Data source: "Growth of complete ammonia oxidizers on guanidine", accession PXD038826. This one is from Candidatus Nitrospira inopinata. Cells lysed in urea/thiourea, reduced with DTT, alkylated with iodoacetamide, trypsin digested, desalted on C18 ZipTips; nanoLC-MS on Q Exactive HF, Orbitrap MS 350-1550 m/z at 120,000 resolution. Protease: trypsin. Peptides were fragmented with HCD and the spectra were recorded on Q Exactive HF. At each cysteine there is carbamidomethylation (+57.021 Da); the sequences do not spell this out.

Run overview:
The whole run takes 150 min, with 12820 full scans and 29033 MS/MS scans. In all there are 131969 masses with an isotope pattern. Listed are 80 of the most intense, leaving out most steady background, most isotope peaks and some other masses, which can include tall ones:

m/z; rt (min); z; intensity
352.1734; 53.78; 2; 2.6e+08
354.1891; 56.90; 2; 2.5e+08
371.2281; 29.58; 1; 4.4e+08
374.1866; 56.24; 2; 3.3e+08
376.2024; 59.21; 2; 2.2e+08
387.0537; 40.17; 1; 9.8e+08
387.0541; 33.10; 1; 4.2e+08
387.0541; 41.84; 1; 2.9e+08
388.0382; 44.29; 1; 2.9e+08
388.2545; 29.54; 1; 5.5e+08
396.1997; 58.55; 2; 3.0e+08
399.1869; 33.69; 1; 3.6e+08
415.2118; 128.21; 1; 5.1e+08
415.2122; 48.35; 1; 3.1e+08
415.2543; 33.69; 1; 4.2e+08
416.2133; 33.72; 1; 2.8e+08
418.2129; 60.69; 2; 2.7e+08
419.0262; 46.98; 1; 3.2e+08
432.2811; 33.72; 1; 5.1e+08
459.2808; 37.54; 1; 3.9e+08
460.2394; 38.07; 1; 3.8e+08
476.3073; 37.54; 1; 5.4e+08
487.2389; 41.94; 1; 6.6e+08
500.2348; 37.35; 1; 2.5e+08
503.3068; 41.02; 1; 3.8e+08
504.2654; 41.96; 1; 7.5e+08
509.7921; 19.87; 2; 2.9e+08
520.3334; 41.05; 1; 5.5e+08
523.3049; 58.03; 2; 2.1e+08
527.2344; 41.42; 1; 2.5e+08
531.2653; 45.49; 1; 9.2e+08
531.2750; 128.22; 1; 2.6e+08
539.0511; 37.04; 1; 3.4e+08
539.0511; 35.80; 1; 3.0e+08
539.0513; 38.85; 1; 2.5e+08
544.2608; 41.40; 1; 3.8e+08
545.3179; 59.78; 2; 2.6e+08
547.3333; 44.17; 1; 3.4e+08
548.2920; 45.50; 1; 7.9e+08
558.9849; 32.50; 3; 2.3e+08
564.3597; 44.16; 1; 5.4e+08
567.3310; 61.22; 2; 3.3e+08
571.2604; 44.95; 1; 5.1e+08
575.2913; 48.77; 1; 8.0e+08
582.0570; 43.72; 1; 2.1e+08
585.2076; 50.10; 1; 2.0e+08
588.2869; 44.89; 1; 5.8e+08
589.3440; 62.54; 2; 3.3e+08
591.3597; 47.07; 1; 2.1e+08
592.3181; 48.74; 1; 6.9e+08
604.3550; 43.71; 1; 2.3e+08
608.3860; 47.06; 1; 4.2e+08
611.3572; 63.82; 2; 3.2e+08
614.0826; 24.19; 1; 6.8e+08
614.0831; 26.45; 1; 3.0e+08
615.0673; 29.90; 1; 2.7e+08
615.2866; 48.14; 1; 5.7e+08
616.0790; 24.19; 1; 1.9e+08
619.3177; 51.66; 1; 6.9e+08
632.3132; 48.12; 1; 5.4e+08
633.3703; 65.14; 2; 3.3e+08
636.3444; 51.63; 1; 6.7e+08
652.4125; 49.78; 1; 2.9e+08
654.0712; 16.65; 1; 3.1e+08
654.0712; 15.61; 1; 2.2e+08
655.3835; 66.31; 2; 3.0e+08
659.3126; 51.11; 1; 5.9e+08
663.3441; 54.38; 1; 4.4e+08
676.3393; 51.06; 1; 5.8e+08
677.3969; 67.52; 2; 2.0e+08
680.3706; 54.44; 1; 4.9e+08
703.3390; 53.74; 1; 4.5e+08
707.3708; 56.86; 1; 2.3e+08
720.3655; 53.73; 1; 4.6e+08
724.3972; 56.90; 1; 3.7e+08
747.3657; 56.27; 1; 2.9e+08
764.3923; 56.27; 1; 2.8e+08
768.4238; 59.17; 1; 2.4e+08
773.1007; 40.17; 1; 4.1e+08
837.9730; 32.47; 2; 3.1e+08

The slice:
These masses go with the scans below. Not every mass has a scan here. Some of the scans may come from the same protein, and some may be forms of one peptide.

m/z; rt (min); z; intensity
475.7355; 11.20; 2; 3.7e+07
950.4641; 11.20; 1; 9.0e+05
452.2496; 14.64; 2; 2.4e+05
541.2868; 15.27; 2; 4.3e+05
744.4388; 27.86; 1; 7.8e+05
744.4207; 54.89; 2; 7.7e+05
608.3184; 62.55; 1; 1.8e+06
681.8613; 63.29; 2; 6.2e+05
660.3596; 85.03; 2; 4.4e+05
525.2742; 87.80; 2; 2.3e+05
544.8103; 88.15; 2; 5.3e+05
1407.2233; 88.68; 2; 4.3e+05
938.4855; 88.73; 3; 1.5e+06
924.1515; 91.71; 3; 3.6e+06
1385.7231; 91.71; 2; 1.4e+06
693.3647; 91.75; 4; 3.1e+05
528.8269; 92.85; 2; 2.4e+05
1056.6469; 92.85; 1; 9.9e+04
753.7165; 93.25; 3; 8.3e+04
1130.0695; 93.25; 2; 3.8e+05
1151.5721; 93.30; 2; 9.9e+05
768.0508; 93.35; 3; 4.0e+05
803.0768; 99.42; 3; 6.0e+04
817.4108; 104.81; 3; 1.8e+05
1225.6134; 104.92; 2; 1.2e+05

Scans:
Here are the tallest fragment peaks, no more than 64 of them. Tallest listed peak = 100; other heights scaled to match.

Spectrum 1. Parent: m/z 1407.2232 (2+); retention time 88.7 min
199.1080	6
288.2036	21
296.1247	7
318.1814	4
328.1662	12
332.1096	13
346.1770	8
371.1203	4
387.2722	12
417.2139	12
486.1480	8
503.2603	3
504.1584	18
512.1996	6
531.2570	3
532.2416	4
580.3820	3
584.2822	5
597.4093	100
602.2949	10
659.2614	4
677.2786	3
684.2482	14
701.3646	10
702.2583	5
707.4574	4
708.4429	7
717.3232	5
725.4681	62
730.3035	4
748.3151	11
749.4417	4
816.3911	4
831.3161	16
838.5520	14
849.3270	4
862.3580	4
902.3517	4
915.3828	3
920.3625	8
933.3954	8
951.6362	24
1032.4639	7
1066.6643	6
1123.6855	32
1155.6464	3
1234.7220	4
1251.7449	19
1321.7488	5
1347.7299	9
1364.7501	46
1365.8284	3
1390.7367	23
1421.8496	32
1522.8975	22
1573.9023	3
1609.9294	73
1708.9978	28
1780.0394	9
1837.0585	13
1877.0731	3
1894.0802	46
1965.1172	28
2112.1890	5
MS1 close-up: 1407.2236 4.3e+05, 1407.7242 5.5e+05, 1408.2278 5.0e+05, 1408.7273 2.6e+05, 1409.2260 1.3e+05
What it could be:
#1 (+43.01)-ESEDPTFAGGAVSTGLQGDLIQPLVIR (0.80)
#2 something unlisted (0.20)
Matched peaks:
597.4093  y(5)
1609.9294  y(15)
725.4681  y(6)
1894.0802  y(19)
1421.8496  y(13)
1123.6855  y(10)
1965.1172  y(20)
1708.9978  y(16)
951.6362  y(8)
1522.8975  y(14)
288.2036  y(2)
1251.7449  y(11)
504.1584  b(4)
831.3161  b(7)-H2O
838.5520  y(7)
684.2482  b(6)-H2O
1837.0585  y(18)
332.1096  internal-SED
417.2139  internal-PTFA
387.2722  y(3)
328.1662  internal-PTF-H2O
1780.0394  y(17)
346.1770  internal-PTF
486.1480  b(4)-H2O
920.3625  b(8)
708.4429  y(6)-NH3
199.1080  internal-PT
1066.6643  y(9)
2112.1890  y(21)
702.2583  b(6)
371.1203  b(3)-H2O
1234.7220  y(11)-NH3
849.3270  b(7)
902.3517  b(8)-H2O
531.2570  internal-PTFAGG
580.3820  y(5)-NH3
1155.6464  y(23)++

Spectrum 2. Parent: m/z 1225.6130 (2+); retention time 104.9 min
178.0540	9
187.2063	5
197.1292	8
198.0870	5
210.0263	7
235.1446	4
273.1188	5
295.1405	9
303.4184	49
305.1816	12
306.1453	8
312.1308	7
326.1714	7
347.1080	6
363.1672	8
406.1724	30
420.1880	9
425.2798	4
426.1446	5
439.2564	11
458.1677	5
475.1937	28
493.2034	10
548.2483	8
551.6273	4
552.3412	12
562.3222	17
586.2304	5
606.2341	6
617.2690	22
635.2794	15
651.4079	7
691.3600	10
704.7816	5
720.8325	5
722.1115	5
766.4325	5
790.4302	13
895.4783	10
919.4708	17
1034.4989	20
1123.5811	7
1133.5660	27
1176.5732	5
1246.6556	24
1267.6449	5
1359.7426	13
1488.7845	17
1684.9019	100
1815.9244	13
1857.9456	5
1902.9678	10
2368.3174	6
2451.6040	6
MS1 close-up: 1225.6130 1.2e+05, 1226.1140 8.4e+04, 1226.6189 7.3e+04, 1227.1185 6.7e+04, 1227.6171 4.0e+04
What it could be:
#1 (+43.01)-VYGGQSMPVELIVDEVESGLTGK (0.85)
#2 something unlisted (0.15)
Matched peaks:
1684.9019  y(16)
406.1724  internal-YGGQ
1133.5660  y(11)
1246.6556  y(12)
617.2690  b(6)-H2O
1034.4989  y(10)
919.4708  y(9)
1488.7845  y(14)
562.3222  y(6)
635.2794  b(6)
1359.7426  y(13)
1815.9244  y(17)
790.4302  y(8)
552.3412  internal-PVELI
305.1816  y(3)
439.2564  internal-PVEL
691.3600  y(7)
1902.9678  y(18)
420.1880  b(4)
306.1453  b(2)
197.1292  internal-PV
548.2483  b(5)
363.1672  b(3)
651.4079  internal-PVELIV
326.1714  internal-PVE
273.1188  internal-GQS

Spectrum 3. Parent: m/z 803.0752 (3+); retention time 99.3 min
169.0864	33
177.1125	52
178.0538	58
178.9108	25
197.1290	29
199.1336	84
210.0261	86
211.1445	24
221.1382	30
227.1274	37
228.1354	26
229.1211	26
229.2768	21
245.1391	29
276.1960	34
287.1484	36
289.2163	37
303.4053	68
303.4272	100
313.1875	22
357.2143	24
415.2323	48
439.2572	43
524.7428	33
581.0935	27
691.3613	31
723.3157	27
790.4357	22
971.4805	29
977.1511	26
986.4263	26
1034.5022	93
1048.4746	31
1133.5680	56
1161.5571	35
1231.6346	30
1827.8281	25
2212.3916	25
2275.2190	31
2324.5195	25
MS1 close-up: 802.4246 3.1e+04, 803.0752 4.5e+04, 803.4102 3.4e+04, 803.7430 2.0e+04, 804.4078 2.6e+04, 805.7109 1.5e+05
Against scan 2, the neutral mass is about 43.01 Da lighter. Shared peaks include scan 2's y(7), y(8), y(10) and y(11).
What it could be:
#1 VYGGQSMPVELIVDEVESGLTGK (0.90)
Matched peaks:
1034.5022  y(10)
1133.5680  y(11)
1161.5571  b(11)
1048.4746  b(10)
691.3613  y(7)
723.3157  b(7)
790.4357  y(8)

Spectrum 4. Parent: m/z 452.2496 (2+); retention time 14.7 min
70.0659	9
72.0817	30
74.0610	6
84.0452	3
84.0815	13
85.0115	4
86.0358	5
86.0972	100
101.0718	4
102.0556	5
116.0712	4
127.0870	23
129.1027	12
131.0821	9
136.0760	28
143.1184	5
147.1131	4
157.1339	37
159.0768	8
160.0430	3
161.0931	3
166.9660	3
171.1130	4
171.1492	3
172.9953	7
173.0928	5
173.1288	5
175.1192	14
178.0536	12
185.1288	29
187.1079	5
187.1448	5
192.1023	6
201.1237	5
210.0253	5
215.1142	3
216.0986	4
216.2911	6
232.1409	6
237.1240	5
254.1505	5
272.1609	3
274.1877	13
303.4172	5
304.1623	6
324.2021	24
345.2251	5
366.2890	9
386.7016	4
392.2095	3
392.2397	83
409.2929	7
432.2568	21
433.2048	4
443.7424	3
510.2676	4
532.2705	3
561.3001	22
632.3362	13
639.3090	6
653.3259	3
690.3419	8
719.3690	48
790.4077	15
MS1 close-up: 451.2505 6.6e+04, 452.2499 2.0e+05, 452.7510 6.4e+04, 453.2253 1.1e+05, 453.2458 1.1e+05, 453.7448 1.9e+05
What it could be:
#1 LASAESIGR (0.99)
Matched peaks:
86.0972  imm. L/I
719.3690  y(7)
157.1339  a(2)
185.1288  b(2)
561.3001  y(5)
432.2568  y(4)
790.4077  y(8)
175.1192  y(1)
632.3362  y(6)
131.0821  internal-AS-CO
159.0768  internal-AS
232.1409  y(2)
254.1505  b(3)-H2O
102.0556  imm. E
143.1184  internal-IG-CO
173.1288  internal-SI-CO
345.2251  y(3)
201.1237  internal-SI
386.7016  y(8)-H2O++
171.1130  internal-IG
272.1609  b(3)
215.1142  y(2)-NH3
84.0452  imm. E-H2O

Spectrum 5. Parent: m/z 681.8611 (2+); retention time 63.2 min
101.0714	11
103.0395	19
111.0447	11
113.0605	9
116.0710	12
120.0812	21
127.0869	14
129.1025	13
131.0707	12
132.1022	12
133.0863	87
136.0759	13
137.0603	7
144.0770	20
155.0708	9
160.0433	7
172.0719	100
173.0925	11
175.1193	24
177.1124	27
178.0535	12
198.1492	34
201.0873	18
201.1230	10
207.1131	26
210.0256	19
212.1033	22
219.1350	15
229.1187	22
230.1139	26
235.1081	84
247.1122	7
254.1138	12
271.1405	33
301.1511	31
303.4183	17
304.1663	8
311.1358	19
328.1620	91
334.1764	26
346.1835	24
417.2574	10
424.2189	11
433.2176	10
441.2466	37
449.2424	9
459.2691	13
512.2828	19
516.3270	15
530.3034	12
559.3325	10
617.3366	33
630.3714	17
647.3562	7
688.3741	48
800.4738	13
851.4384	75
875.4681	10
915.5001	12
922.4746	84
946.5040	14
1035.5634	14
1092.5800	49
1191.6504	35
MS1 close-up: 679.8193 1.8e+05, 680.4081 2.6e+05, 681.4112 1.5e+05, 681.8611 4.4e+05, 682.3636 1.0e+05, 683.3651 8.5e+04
What it could be:
#1 (+43.01)-QVGLAYASAIGGGR (0.90)
Matched peaks:
172.0719  b(1)
328.1620  b(3)
235.1081  internal-AY
922.4746  y(10)
851.4384  y(9)
1092.5800  y(12)
688.3741  y(8)
441.2466  b(4)
1191.6504  y(13)
271.1405  b(2)
617.3366  y(7)
207.1131  internal-AY-CO
230.1139  internal-ASA
175.1193  y(1)
346.1835  y(4)
212.1033  internal-ASA-H2O
144.0770  a(1)
512.2828  b(5)
311.1358  b(3)-NH3
1035.5634  y(11)
136.0759  imm. Y
459.2691  y(5)
254.1138  b(2)-NH3
530.3034  y(6)
101.0714  imm. Q
424.2189  b(4)-NH3

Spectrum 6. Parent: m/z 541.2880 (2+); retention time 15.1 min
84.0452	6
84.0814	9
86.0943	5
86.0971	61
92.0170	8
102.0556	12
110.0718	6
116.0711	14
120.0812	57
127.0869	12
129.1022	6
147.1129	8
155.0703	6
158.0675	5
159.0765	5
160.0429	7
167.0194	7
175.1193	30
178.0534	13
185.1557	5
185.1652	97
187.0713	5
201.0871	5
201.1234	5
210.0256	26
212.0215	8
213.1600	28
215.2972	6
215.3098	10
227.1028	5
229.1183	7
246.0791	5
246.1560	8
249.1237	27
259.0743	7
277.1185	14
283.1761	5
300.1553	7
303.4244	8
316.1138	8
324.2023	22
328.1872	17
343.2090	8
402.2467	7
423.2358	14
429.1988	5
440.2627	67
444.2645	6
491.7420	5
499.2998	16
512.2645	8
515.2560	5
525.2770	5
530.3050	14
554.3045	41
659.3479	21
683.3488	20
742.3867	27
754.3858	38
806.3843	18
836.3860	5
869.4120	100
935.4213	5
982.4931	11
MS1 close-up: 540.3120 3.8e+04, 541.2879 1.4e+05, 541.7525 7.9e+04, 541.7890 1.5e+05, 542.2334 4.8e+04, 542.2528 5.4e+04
What it could be:
#1 VLDAENPPAR (0.99)
Matched peaks:
869.4120  y(8)
185.1652  a(2)
440.2627  y(4)
86.0971  imm. L/I
554.3045  y(5)
754.3858  y(7)
175.1193  y(1)
213.1600  b(2)
683.3488  y(6)
328.1872  b(3)
423.2358  y(4)-NH3
102.0556  imm. E
982.4931  y(9)
246.1560  y(2)
343.2090  y(3)
316.1138  internal-DAE
229.1183  internal-LD
300.1553  internal-LDA
84.0452  imm. E-H2O
159.0765  internal-DA-CO
201.1234  internal-LD-CO
429.1988  internal-LDAE
187.0713  internal-DA
201.0871  internal-AE

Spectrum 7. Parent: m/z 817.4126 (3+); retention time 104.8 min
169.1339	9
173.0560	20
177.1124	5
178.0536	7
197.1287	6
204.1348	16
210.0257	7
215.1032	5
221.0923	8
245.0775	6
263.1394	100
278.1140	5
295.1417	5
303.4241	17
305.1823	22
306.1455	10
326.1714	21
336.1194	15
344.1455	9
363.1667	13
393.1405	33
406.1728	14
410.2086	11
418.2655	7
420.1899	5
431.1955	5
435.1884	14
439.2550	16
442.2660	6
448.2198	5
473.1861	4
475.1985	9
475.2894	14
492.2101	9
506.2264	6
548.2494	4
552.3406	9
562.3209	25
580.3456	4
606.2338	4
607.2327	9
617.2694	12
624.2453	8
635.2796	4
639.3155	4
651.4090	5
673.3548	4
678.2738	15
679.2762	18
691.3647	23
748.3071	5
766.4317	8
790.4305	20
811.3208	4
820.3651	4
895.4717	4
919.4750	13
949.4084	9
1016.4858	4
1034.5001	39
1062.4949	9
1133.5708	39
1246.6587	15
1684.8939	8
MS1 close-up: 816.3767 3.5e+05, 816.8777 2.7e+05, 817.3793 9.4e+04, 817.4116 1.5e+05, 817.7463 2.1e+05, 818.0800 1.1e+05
The same neutral mass as scan 2, in a different charge state and at about the same time. The peaks in common include scan 2's y(6), y(7), y(8), y(9), y(10), y(11), y(12) and y(16).
What it could be:
#1 (+43.01)-VYGGQSMPVELIVDEVESGLTGK (0.85)
#2 something unlisted (0.15)
Matched peaks:
1034.5001  y(10)
1133.5708  y(11)
562.3209  y(6)
691.3647  y(7)
305.1823  y(3)
326.1714  internal-PVE
790.4305  y(8)
204.1348  y(2)
439.2550  internal-PVEL
1246.6587  y(12)
475.2894  y(5)
406.1728  internal-YGGQ
363.1667  b(3)
919.4750  y(9)
617.2694  b(6)-H2O
306.1455  b(2)
344.1455  internal-VDE
552.3406  internal-PVELI
1684.8939  y(16)
418.2655  y(4)
748.3071  b(7)-H2O
420.1899  b(4)
278.1140  internal-YGG
651.4090  internal-PVELIV
1016.4858  y(10)-H2O
635.2796  b(6)
673.3548  y(7)-H2O
548.2494  b(5)
473.1861  internal-DEVE

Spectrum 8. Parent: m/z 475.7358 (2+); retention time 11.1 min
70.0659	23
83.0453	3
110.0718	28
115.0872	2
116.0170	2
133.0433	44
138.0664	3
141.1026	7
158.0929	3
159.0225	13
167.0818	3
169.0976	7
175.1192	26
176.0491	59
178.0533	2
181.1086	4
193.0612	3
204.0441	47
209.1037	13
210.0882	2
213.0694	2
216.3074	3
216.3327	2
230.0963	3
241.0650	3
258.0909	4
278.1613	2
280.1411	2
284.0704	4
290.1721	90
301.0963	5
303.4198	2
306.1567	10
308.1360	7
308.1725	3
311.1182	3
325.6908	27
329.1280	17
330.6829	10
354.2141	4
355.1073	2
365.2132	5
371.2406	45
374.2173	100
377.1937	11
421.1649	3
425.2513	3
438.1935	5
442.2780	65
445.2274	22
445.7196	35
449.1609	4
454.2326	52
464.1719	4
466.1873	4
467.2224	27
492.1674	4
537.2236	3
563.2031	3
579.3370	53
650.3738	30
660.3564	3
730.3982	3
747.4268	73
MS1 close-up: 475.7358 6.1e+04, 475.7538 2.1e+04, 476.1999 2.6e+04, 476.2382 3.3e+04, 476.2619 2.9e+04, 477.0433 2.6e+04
What it could be:
#1 (+43.01)-CPAHAPVR (0.90)
Matched peaks:
374.2173  y(7)++
290.1721  y(5)++
747.4268  y(7)
442.2780  y(4)
176.0491  a(1)
579.3370  y(5)
204.0441  b(1)
371.2406  y(3)
133.0433  imm. C(cam)
650.3738  y(6)
110.0718  imm. H
467.2224  parent-NH3++
325.6908  y(6)++
175.1192  y(1)
70.0659  imm. P
209.1037  internal-AH
377.1937  internal-PAHA
306.1567  internal-PAH
141.1026  internal-PA-CO
169.0976  internal-PA
301.0963  b(2)
354.2141  y(3)-NH3
181.1086  internal-AH-CO
425.2513  y(4)-NH3
730.3982  y(7)-NH3
158.0929  y(1)-NH3
280.1411  internal-AHA

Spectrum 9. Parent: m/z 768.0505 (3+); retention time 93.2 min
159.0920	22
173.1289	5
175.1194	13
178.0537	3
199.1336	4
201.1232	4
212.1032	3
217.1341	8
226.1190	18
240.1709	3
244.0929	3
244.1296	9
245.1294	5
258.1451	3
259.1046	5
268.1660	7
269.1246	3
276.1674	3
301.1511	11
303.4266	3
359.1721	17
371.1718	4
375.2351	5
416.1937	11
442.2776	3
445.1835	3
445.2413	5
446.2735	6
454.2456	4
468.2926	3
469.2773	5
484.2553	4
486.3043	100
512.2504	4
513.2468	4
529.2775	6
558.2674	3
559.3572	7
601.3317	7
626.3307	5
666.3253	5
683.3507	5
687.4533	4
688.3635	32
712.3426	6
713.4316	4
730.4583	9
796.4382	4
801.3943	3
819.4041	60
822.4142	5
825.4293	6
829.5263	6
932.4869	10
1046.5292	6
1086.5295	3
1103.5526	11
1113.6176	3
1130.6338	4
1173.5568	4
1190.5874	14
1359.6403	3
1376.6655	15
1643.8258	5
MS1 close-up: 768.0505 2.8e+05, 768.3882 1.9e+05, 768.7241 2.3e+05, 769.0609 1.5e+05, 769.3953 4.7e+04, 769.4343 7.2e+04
What it could be:
#1 (+43.01)-SLGPFNPGIWSGNIMSDPTLR (0.85)
#2 something unlisted (0.15)
Matched peaks:
486.3043  y(4)
819.4041  y(7)
688.3635  y(6)
159.0920  imm. W
226.1190  b(2)-H2O
359.1721  internal-PFN
1376.6655  y(12)
1190.5874  y(11)
175.1194  y(1)
1103.5526  y(10)
301.1511  b(3)
416.1937  internal-GPFN
932.4869  y(8)
244.1296  b(2)
217.1341  internal-PF-CO
268.1660  internal-LGP
601.3317  y(5)
1046.5292  y(9)
469.2773  y(4)-NH3
822.4142  y(15)++
1643.8258  y(15)
245.1294  internal-PF
259.1046  internal-SGN
626.3307  internal-PFNPGI
1173.5568  y(11)-NH3
513.2468  internal-PFNPG
454.2456  internal-PGIW
1359.6403  y(12)-NH3
445.1835  internal-WSGN
269.1246  internal-NPG
212.1032  internal-NP
468.2926  y(4)-H2O
801.3943  y(7)-H2O

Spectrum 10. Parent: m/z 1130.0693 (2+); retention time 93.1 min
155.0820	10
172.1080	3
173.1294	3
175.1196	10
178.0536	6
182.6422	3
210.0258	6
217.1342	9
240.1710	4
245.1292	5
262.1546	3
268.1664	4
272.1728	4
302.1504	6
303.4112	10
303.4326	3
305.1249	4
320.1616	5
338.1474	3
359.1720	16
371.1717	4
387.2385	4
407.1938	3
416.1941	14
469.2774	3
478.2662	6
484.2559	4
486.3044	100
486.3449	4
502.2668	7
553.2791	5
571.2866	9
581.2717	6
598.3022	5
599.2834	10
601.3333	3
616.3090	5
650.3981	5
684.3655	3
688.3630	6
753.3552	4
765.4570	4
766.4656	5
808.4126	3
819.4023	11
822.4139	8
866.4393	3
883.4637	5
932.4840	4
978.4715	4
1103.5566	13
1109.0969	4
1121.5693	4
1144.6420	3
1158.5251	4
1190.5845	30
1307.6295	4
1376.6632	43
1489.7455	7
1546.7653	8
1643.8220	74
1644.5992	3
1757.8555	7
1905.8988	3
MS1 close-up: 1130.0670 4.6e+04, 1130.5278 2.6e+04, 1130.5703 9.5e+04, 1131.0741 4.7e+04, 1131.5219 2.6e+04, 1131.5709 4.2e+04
Relative to scan 9, this peptide measures about 43.01 Da lighter. Shared peaks include that scan's y(6), y(7), y(8), y(10), y(11), y(12), y(15) and y(15)++.
What it could be:
#1 SLGPFNPGIWSGNIMSDPTLR (0.99)
Matched peaks:
486.3044  y(4)
1643.8220  y(15)
1376.6632  y(12)
1190.5845  y(11)
359.1720  internal-PFN
416.1941  internal-GPFN
1103.5566  y(10)
819.4023  y(7)
599.2834  b(6)-NH3
175.1196  y(1)
155.0820  internal-GP
217.1342  internal-PF-CO
822.4139  y(15)++
1546.7653  y(14)
1489.7455  y(13)
502.2668  b(5)
1757.8555  y(16)
302.1504  internal-GPF
688.3630  y(6)
598.3022  b(6)-H2O
616.3090  b(6)
883.4637  b(9)
245.1292  internal-PF
932.4840  y(8)
753.3552  b(8)-NH3
268.1664  internal-LGP
484.2559  b(5)-H2O
866.4393  b(9)-NH3
469.2774  y(4)-NH3
601.3333  y(5)
173.1294  a(2)

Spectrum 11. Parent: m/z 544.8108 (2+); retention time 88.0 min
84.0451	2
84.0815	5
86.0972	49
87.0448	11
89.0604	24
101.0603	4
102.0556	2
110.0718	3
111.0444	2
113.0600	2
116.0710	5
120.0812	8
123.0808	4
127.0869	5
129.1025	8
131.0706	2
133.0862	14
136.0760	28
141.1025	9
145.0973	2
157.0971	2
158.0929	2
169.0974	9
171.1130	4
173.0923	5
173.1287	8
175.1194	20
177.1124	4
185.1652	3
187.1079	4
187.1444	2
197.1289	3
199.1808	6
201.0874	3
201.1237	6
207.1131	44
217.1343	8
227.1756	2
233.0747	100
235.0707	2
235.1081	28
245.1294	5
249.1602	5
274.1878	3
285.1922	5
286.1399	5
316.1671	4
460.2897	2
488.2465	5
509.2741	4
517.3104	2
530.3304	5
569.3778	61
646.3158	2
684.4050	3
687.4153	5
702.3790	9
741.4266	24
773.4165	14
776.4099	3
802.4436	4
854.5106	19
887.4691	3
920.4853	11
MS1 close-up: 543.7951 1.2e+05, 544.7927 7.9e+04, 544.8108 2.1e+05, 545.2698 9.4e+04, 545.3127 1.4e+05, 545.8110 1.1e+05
What it could be:
#1 AYLGDPVVVR (0.99)
Matched peaks:
569.3778  y(5)
86.0972  imm. L/I
207.1131  a(2)
136.0760  imm. Y
235.1081  b(2)
741.4266  y(7)
175.1194  y(1)
854.5106  y(8)
285.1922  y(5)++
286.1399  internal-LGD
171.1130  internal-LG
684.4050  y(6)
274.1878  y(2)
197.1289  internal-PV
158.0929  y(1)-NH3

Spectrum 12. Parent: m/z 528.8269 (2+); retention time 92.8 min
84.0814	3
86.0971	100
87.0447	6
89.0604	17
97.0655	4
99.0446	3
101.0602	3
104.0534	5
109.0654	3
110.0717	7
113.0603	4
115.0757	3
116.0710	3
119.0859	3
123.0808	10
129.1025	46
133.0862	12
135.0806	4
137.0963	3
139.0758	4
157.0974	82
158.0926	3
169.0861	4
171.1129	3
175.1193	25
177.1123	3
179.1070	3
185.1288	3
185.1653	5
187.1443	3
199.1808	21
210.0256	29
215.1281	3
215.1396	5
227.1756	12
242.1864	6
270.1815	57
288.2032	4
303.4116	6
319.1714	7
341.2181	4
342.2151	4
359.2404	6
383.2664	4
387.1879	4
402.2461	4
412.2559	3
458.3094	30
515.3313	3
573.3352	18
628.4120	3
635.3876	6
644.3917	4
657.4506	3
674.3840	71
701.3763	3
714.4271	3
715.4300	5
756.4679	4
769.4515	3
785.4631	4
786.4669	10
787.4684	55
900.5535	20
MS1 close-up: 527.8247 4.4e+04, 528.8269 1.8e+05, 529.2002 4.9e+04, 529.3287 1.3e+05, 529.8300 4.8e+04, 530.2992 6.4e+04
What it could be:
#1 (+43.01)-LLITDVALR (0.85)
#2 something unlisted (0.15)
Matched peaks:
86.0971  imm. L/I
157.0974  b(1)
674.3840  y(6)
270.1815  b(2)
787.4684  y(7)
129.1025  a(1)
458.3094  y(4)
175.1193  y(1)
199.1808  internal-LI-CO
900.5535  y(8)
573.3352  y(5)
227.1756  internal-LI
242.1864  a(2)
359.2404  y(3)
215.1396  internal-IT
383.2664  b(3)
342.2151  y(3)-NH3
288.2032  y(2)
387.1879  internal-TDVA
185.1288  internal-AL
158.0926  y(1)-NH3
187.1443  internal-IT-CO
769.4515  b(7)
171.1129  internal-VA

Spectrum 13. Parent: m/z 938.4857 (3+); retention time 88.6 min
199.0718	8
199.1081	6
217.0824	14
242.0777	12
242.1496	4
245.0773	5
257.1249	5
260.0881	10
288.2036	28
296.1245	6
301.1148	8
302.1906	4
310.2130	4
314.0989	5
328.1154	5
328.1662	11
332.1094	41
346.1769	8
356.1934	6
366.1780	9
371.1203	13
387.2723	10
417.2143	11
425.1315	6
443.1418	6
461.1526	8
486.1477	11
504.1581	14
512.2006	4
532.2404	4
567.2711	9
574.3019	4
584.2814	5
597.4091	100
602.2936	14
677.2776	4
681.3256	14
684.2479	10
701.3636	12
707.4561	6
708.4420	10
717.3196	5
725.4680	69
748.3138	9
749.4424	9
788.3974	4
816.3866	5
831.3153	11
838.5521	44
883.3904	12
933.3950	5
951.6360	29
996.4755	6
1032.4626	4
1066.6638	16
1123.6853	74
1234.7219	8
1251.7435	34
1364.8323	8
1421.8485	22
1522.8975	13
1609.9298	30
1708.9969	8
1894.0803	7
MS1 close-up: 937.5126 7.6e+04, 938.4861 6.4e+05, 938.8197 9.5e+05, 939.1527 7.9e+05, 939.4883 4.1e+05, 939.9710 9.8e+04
What it could be:
#1 (+43.01)-ESEDPTFAGGAVSTGLQGDLIQPLVIR (0.80)
#2 something unlisted (0.20)
Matched peaks:
597.4091  y(5)
1123.6853  y(10)
725.4680  y(6)
838.5521  y(7)
332.1094  internal-SED
1251.7435  y(11)
1609.9298  y(15)
951.6360  y(8)
288.2036  y(2)
1421.8485  y(13)
1066.6638  y(9)
504.1581  b(4)
217.0824  internal-SE
371.1203  b(3)-H2O
1522.8975  y(14)
242.0777  b(2)-H2O
831.3153  b(7)-H2O
328.1662  internal-PTF-H2O
486.1477  b(4)-H2O
417.2143  internal-PTFA
387.2723  y(3)
708.4420  y(6)-NH3
260.0881  b(2)
684.2479  b(6)-H2O
1708.9969  y(16)
346.1769  internal-PTF
199.0718  internal-SE-H2O
301.1148  internal-QGD
1364.8323  y(12)
1234.7219  y(11)-NH3
1894.0803  y(19)
199.1081  internal-PT
356.1934  internal-GLQG
314.0989  internal-SED-H2O
257.1249  internal-AGGA
245.0773  internal-ED
242.1496  internal-LQ
310.2130  internal-PLV

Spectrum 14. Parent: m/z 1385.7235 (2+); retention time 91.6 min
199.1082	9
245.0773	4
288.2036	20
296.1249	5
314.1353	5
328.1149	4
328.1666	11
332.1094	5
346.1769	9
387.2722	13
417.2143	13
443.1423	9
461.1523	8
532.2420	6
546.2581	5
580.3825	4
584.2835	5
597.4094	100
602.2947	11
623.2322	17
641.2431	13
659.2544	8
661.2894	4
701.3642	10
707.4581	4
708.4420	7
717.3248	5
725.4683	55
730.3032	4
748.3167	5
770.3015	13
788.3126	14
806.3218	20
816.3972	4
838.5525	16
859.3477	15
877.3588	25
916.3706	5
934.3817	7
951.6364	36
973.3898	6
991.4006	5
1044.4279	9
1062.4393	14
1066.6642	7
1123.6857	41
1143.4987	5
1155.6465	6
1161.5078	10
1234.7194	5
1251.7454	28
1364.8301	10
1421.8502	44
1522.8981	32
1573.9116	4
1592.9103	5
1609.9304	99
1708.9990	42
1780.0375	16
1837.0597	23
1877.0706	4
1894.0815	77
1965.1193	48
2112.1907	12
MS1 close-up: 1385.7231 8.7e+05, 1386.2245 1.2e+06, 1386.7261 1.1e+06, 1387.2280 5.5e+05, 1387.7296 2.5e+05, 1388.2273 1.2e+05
What it could be:
#1 ESEDPTFAGGAVSTGLQGDLIQPLVIR (0.99)
Matched peaks:
597.4094  y(5)
1609.9304  y(15)
1894.0815  y(19)
725.4683  y(6)
1965.1193  y(20)
1421.8502  y(13)
1708.9990  y(16)
1123.6857  y(10)
951.6364  y(8)
1522.8981  y(14)
1251.7454  y(11)
877.3588  b(8)
1837.0597  y(18)
288.2036  y(2)
806.3218  b(7)
1780.0375  y(17)
838.5525  y(7)
859.3477  b(8)-H2O
788.3126  b(7)-H2O
1062.4393  b(11)
417.2143  internal-PTFA
641.2431  b(6)-H2O
387.2722  y(3)
2112.1907  y(21)
328.1666  internal-PTF-H2O
1364.8301  y(12)
1161.5078  b(12)
346.1769  internal-PTF
199.1082  internal-PT
1044.4279  b(11)-H2O
443.1423  b(4)-H2O
659.2544  b(6)
461.1523  b(4)
1066.6642  y(9)
708.4420  y(6)-NH3
934.3817  b(9)
1155.6465  y(23)++
973.3898  b(10)-H2O
991.4006  b(10)
1143.4987  b(12)-H2O
1234.7194  y(11)-NH3
296.1249  internal-DPT-H2O
332.1094  internal-SED
916.3706  b(9)-H2O
1592.9103  y(15)-NH3
314.1353  internal-DPT
245.0773  internal-ED
580.3825  y(5)-NH3
328.1149  b(3)-H2O

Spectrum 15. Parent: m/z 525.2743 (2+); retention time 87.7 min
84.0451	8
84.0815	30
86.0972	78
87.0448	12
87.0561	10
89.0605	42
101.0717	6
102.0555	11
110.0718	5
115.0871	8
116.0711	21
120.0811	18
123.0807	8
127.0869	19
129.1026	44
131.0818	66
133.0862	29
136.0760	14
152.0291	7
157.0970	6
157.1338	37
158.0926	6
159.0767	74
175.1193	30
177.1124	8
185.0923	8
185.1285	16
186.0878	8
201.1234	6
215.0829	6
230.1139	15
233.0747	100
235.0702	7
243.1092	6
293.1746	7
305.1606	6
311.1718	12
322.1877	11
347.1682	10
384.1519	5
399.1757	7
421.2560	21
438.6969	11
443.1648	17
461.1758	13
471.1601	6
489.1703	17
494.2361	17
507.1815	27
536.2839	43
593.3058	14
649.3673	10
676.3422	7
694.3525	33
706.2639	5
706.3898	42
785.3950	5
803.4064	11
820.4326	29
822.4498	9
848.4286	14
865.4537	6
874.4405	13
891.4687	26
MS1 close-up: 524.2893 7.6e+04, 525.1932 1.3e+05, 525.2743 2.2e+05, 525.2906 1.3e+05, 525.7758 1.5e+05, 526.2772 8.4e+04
What it could be:
#1 SAANGIDVFR (0.99)
Matched peaks:
86.0972  imm. L/I
159.0767  b(2)
131.0818  a(2)
536.2839  y(4)
706.3898  y(6)
175.1193  y(1)
820.4326  y(7)
891.4687  y(8)
421.2560  y(3)
120.0811  imm. F
230.1139  b(3)
874.4405  y(8)-NH3
803.4064  y(7)-NH3
322.1877  y(2)
87.0561  imm. N
649.3673  y(5)
186.0878  internal-AN
305.1606  y(2)-NH3
158.0926  y(1)-NH3
243.1092  internal-ANG
384.1519  b(5)-NH3

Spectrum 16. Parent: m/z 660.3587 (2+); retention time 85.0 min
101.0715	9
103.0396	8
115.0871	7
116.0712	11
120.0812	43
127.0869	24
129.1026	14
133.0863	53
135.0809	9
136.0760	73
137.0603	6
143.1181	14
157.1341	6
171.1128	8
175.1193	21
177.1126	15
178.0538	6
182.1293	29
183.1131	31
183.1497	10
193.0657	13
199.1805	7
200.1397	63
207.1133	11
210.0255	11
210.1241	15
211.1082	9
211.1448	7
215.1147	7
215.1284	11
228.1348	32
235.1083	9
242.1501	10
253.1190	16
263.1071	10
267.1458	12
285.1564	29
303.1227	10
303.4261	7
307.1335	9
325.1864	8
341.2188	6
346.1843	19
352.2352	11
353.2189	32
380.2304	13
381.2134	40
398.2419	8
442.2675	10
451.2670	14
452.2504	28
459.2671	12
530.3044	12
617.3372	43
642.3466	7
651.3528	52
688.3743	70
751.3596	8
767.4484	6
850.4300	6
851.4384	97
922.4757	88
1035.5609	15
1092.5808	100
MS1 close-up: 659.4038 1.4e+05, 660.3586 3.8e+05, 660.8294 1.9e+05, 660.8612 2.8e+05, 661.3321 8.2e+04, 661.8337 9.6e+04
Compared with scan 5, this peptide measures about 43.00 Da lighter. Recurring here: that scan's y(5), y(6), y(7), y(8), y(9), y(10), y(11) and y(12). Moved by the same mass: scan 5's b(2) to 228.1348, b(3) to 285.1564, b(4) to 398.2419.
What it could be:
#1 QVGLAYASAIGGGR (0.99)
Matched peaks:
1092.5808  y(12)
851.4384  y(9)
922.4757  y(10)
136.0760  imm. Y
688.3743  y(8)
200.1397  a(2)
651.3528  parent-H2O++
617.3372  y(7)
381.2134  b(4)-NH3
228.1348  b(2)
285.1564  b(3)
452.2504  b(5)-NH3
175.1193  y(1)
346.1843  y(4)
210.1241  b(2)-H2O
1035.5609  y(11)
143.1181  internal-GL-CO
451.2670  b(5)-H2O
380.2304  b(4)-H2O
267.1458  b(3)-H2O
459.2671  y(5)
530.3044  y(6)
207.1133  internal-AY-CO
242.1501  internal-GLA
235.1083  internal-AY
211.1082  b(2)-NH3
101.0715  a(1)
398.2419  b(4)
171.1128  internal-GL
215.1147  y(2)-NH3
341.2188  internal-VGLA

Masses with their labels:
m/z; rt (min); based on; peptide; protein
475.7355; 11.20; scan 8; (+43.01)-CPAHAPVR; Plastocyanin-like domain-containing protein (A0A0S4KVS0)
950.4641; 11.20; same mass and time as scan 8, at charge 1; (+43.01)-CPAHAPVR; Plastocyanin-like domain-containing protein (A0A0S4KVS0)
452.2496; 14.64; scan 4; LASAESIGR; pmbA
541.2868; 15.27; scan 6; VLDAENPPAR; forA
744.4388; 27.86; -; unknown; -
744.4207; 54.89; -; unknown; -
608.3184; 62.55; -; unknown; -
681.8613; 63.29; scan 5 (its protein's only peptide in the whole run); (+43.01)-QVGLAYASAIGGGR; ilvC (rests on one peptide)
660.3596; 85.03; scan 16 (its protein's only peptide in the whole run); QVGLAYASAIGGGR; ilvC (rests on one peptide)
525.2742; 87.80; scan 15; SAANGIDVFR; pycB
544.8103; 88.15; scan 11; AYLGDPVVVR; a variant or close relative of Plastocyanin-like domain-containing protein (A0A0S4KVS0)
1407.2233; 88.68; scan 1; (+43.01)-ESEDPTFAGGAVSTGLQGDLIQPLVIR (uncertain); Plastocyanin-like domain-containing protein (A0A0S4KVS0), if the peptide is right
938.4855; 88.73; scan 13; (+43.01)-ESEDPTFAGGAVSTGLQGDLIQPLVIR (uncertain); Plastocyanin-like domain-containing protein (A0A0S4KVS0), if the peptide is right
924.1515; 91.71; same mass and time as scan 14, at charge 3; ESEDPTFAGGAVSTGLQGDLIQPLVIR; Plastocyanin-like domain-containing protein (A0A0S4KVS0)
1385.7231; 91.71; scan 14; ESEDPTFAGGAVSTGLQGDLIQPLVIR; Plastocyanin-like domain-containing protein (A0A0S4KVS0)
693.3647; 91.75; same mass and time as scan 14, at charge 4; ESEDPTFAGGAVSTGLQGDLIQPLVIR; Plastocyanin-like domain-containing protein (A0A0S4KVS0)
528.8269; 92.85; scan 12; (+43.01)-LLITDVALR; pycB
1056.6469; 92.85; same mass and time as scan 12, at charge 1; (+43.01)-LLITDVALR; pycB
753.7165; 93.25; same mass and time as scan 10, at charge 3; SLGPFNPGIWSGNIMSDPTLR; Putative Nitrite oxidoreductase, mebrane subunit (A0A0S4KV42)
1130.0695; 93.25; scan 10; SLGPFNPGIWSGNIMSDPTLR; Putative Nitrite oxidoreductase, mebrane subunit (A0A0S4KV42)
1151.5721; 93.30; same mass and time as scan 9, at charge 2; (+43.01)-SLGPFNPGIWSGNIMSDPTLR; Putative Nitrite oxidoreductase, mebrane subunit (A0A0S4KV42)
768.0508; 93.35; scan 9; (+43.01)-SLGPFNPGIWSGNIMSDPTLR; Putative Nitrite oxidoreductase, mebrane subunit (A0A0S4KV42)
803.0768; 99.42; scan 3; VYGGQSMPVELIVDEVESGLTGK; forA
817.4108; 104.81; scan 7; (+43.01)-VYGGQSMPVELIVDEVESGLTGK; forA
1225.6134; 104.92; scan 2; (+43.01)-VYGGQSMPVELIVDEVESGLTGK; forA

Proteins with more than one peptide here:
- Scans 2, 3, 6 and 7: 2 peptides of 2-oxoglutarate:ferredoxin oxidoredutase alpha subunit (forA, A0A0S4KPW9, Candidatus Nitrospira). These scans cover residues 247-256 and 395-417 of its 444 residues.
- Scans 8, 11 and 14: 3 peptides of Plastocyanin-like domain-containing protein (NITINOP_0723, A0A0S4KVS0, Candidatus Nitrospira) or of its close relatives. Scans 1 and 13 may belong here too.
- Scans 12 and 15: 2 peptides of Pyruvate carboxylase, subunit B (pycB, A0A0S4KV09, Candidatus Nitrospira). These scans cover residues 45-53 and 146-155 of its 649 residues.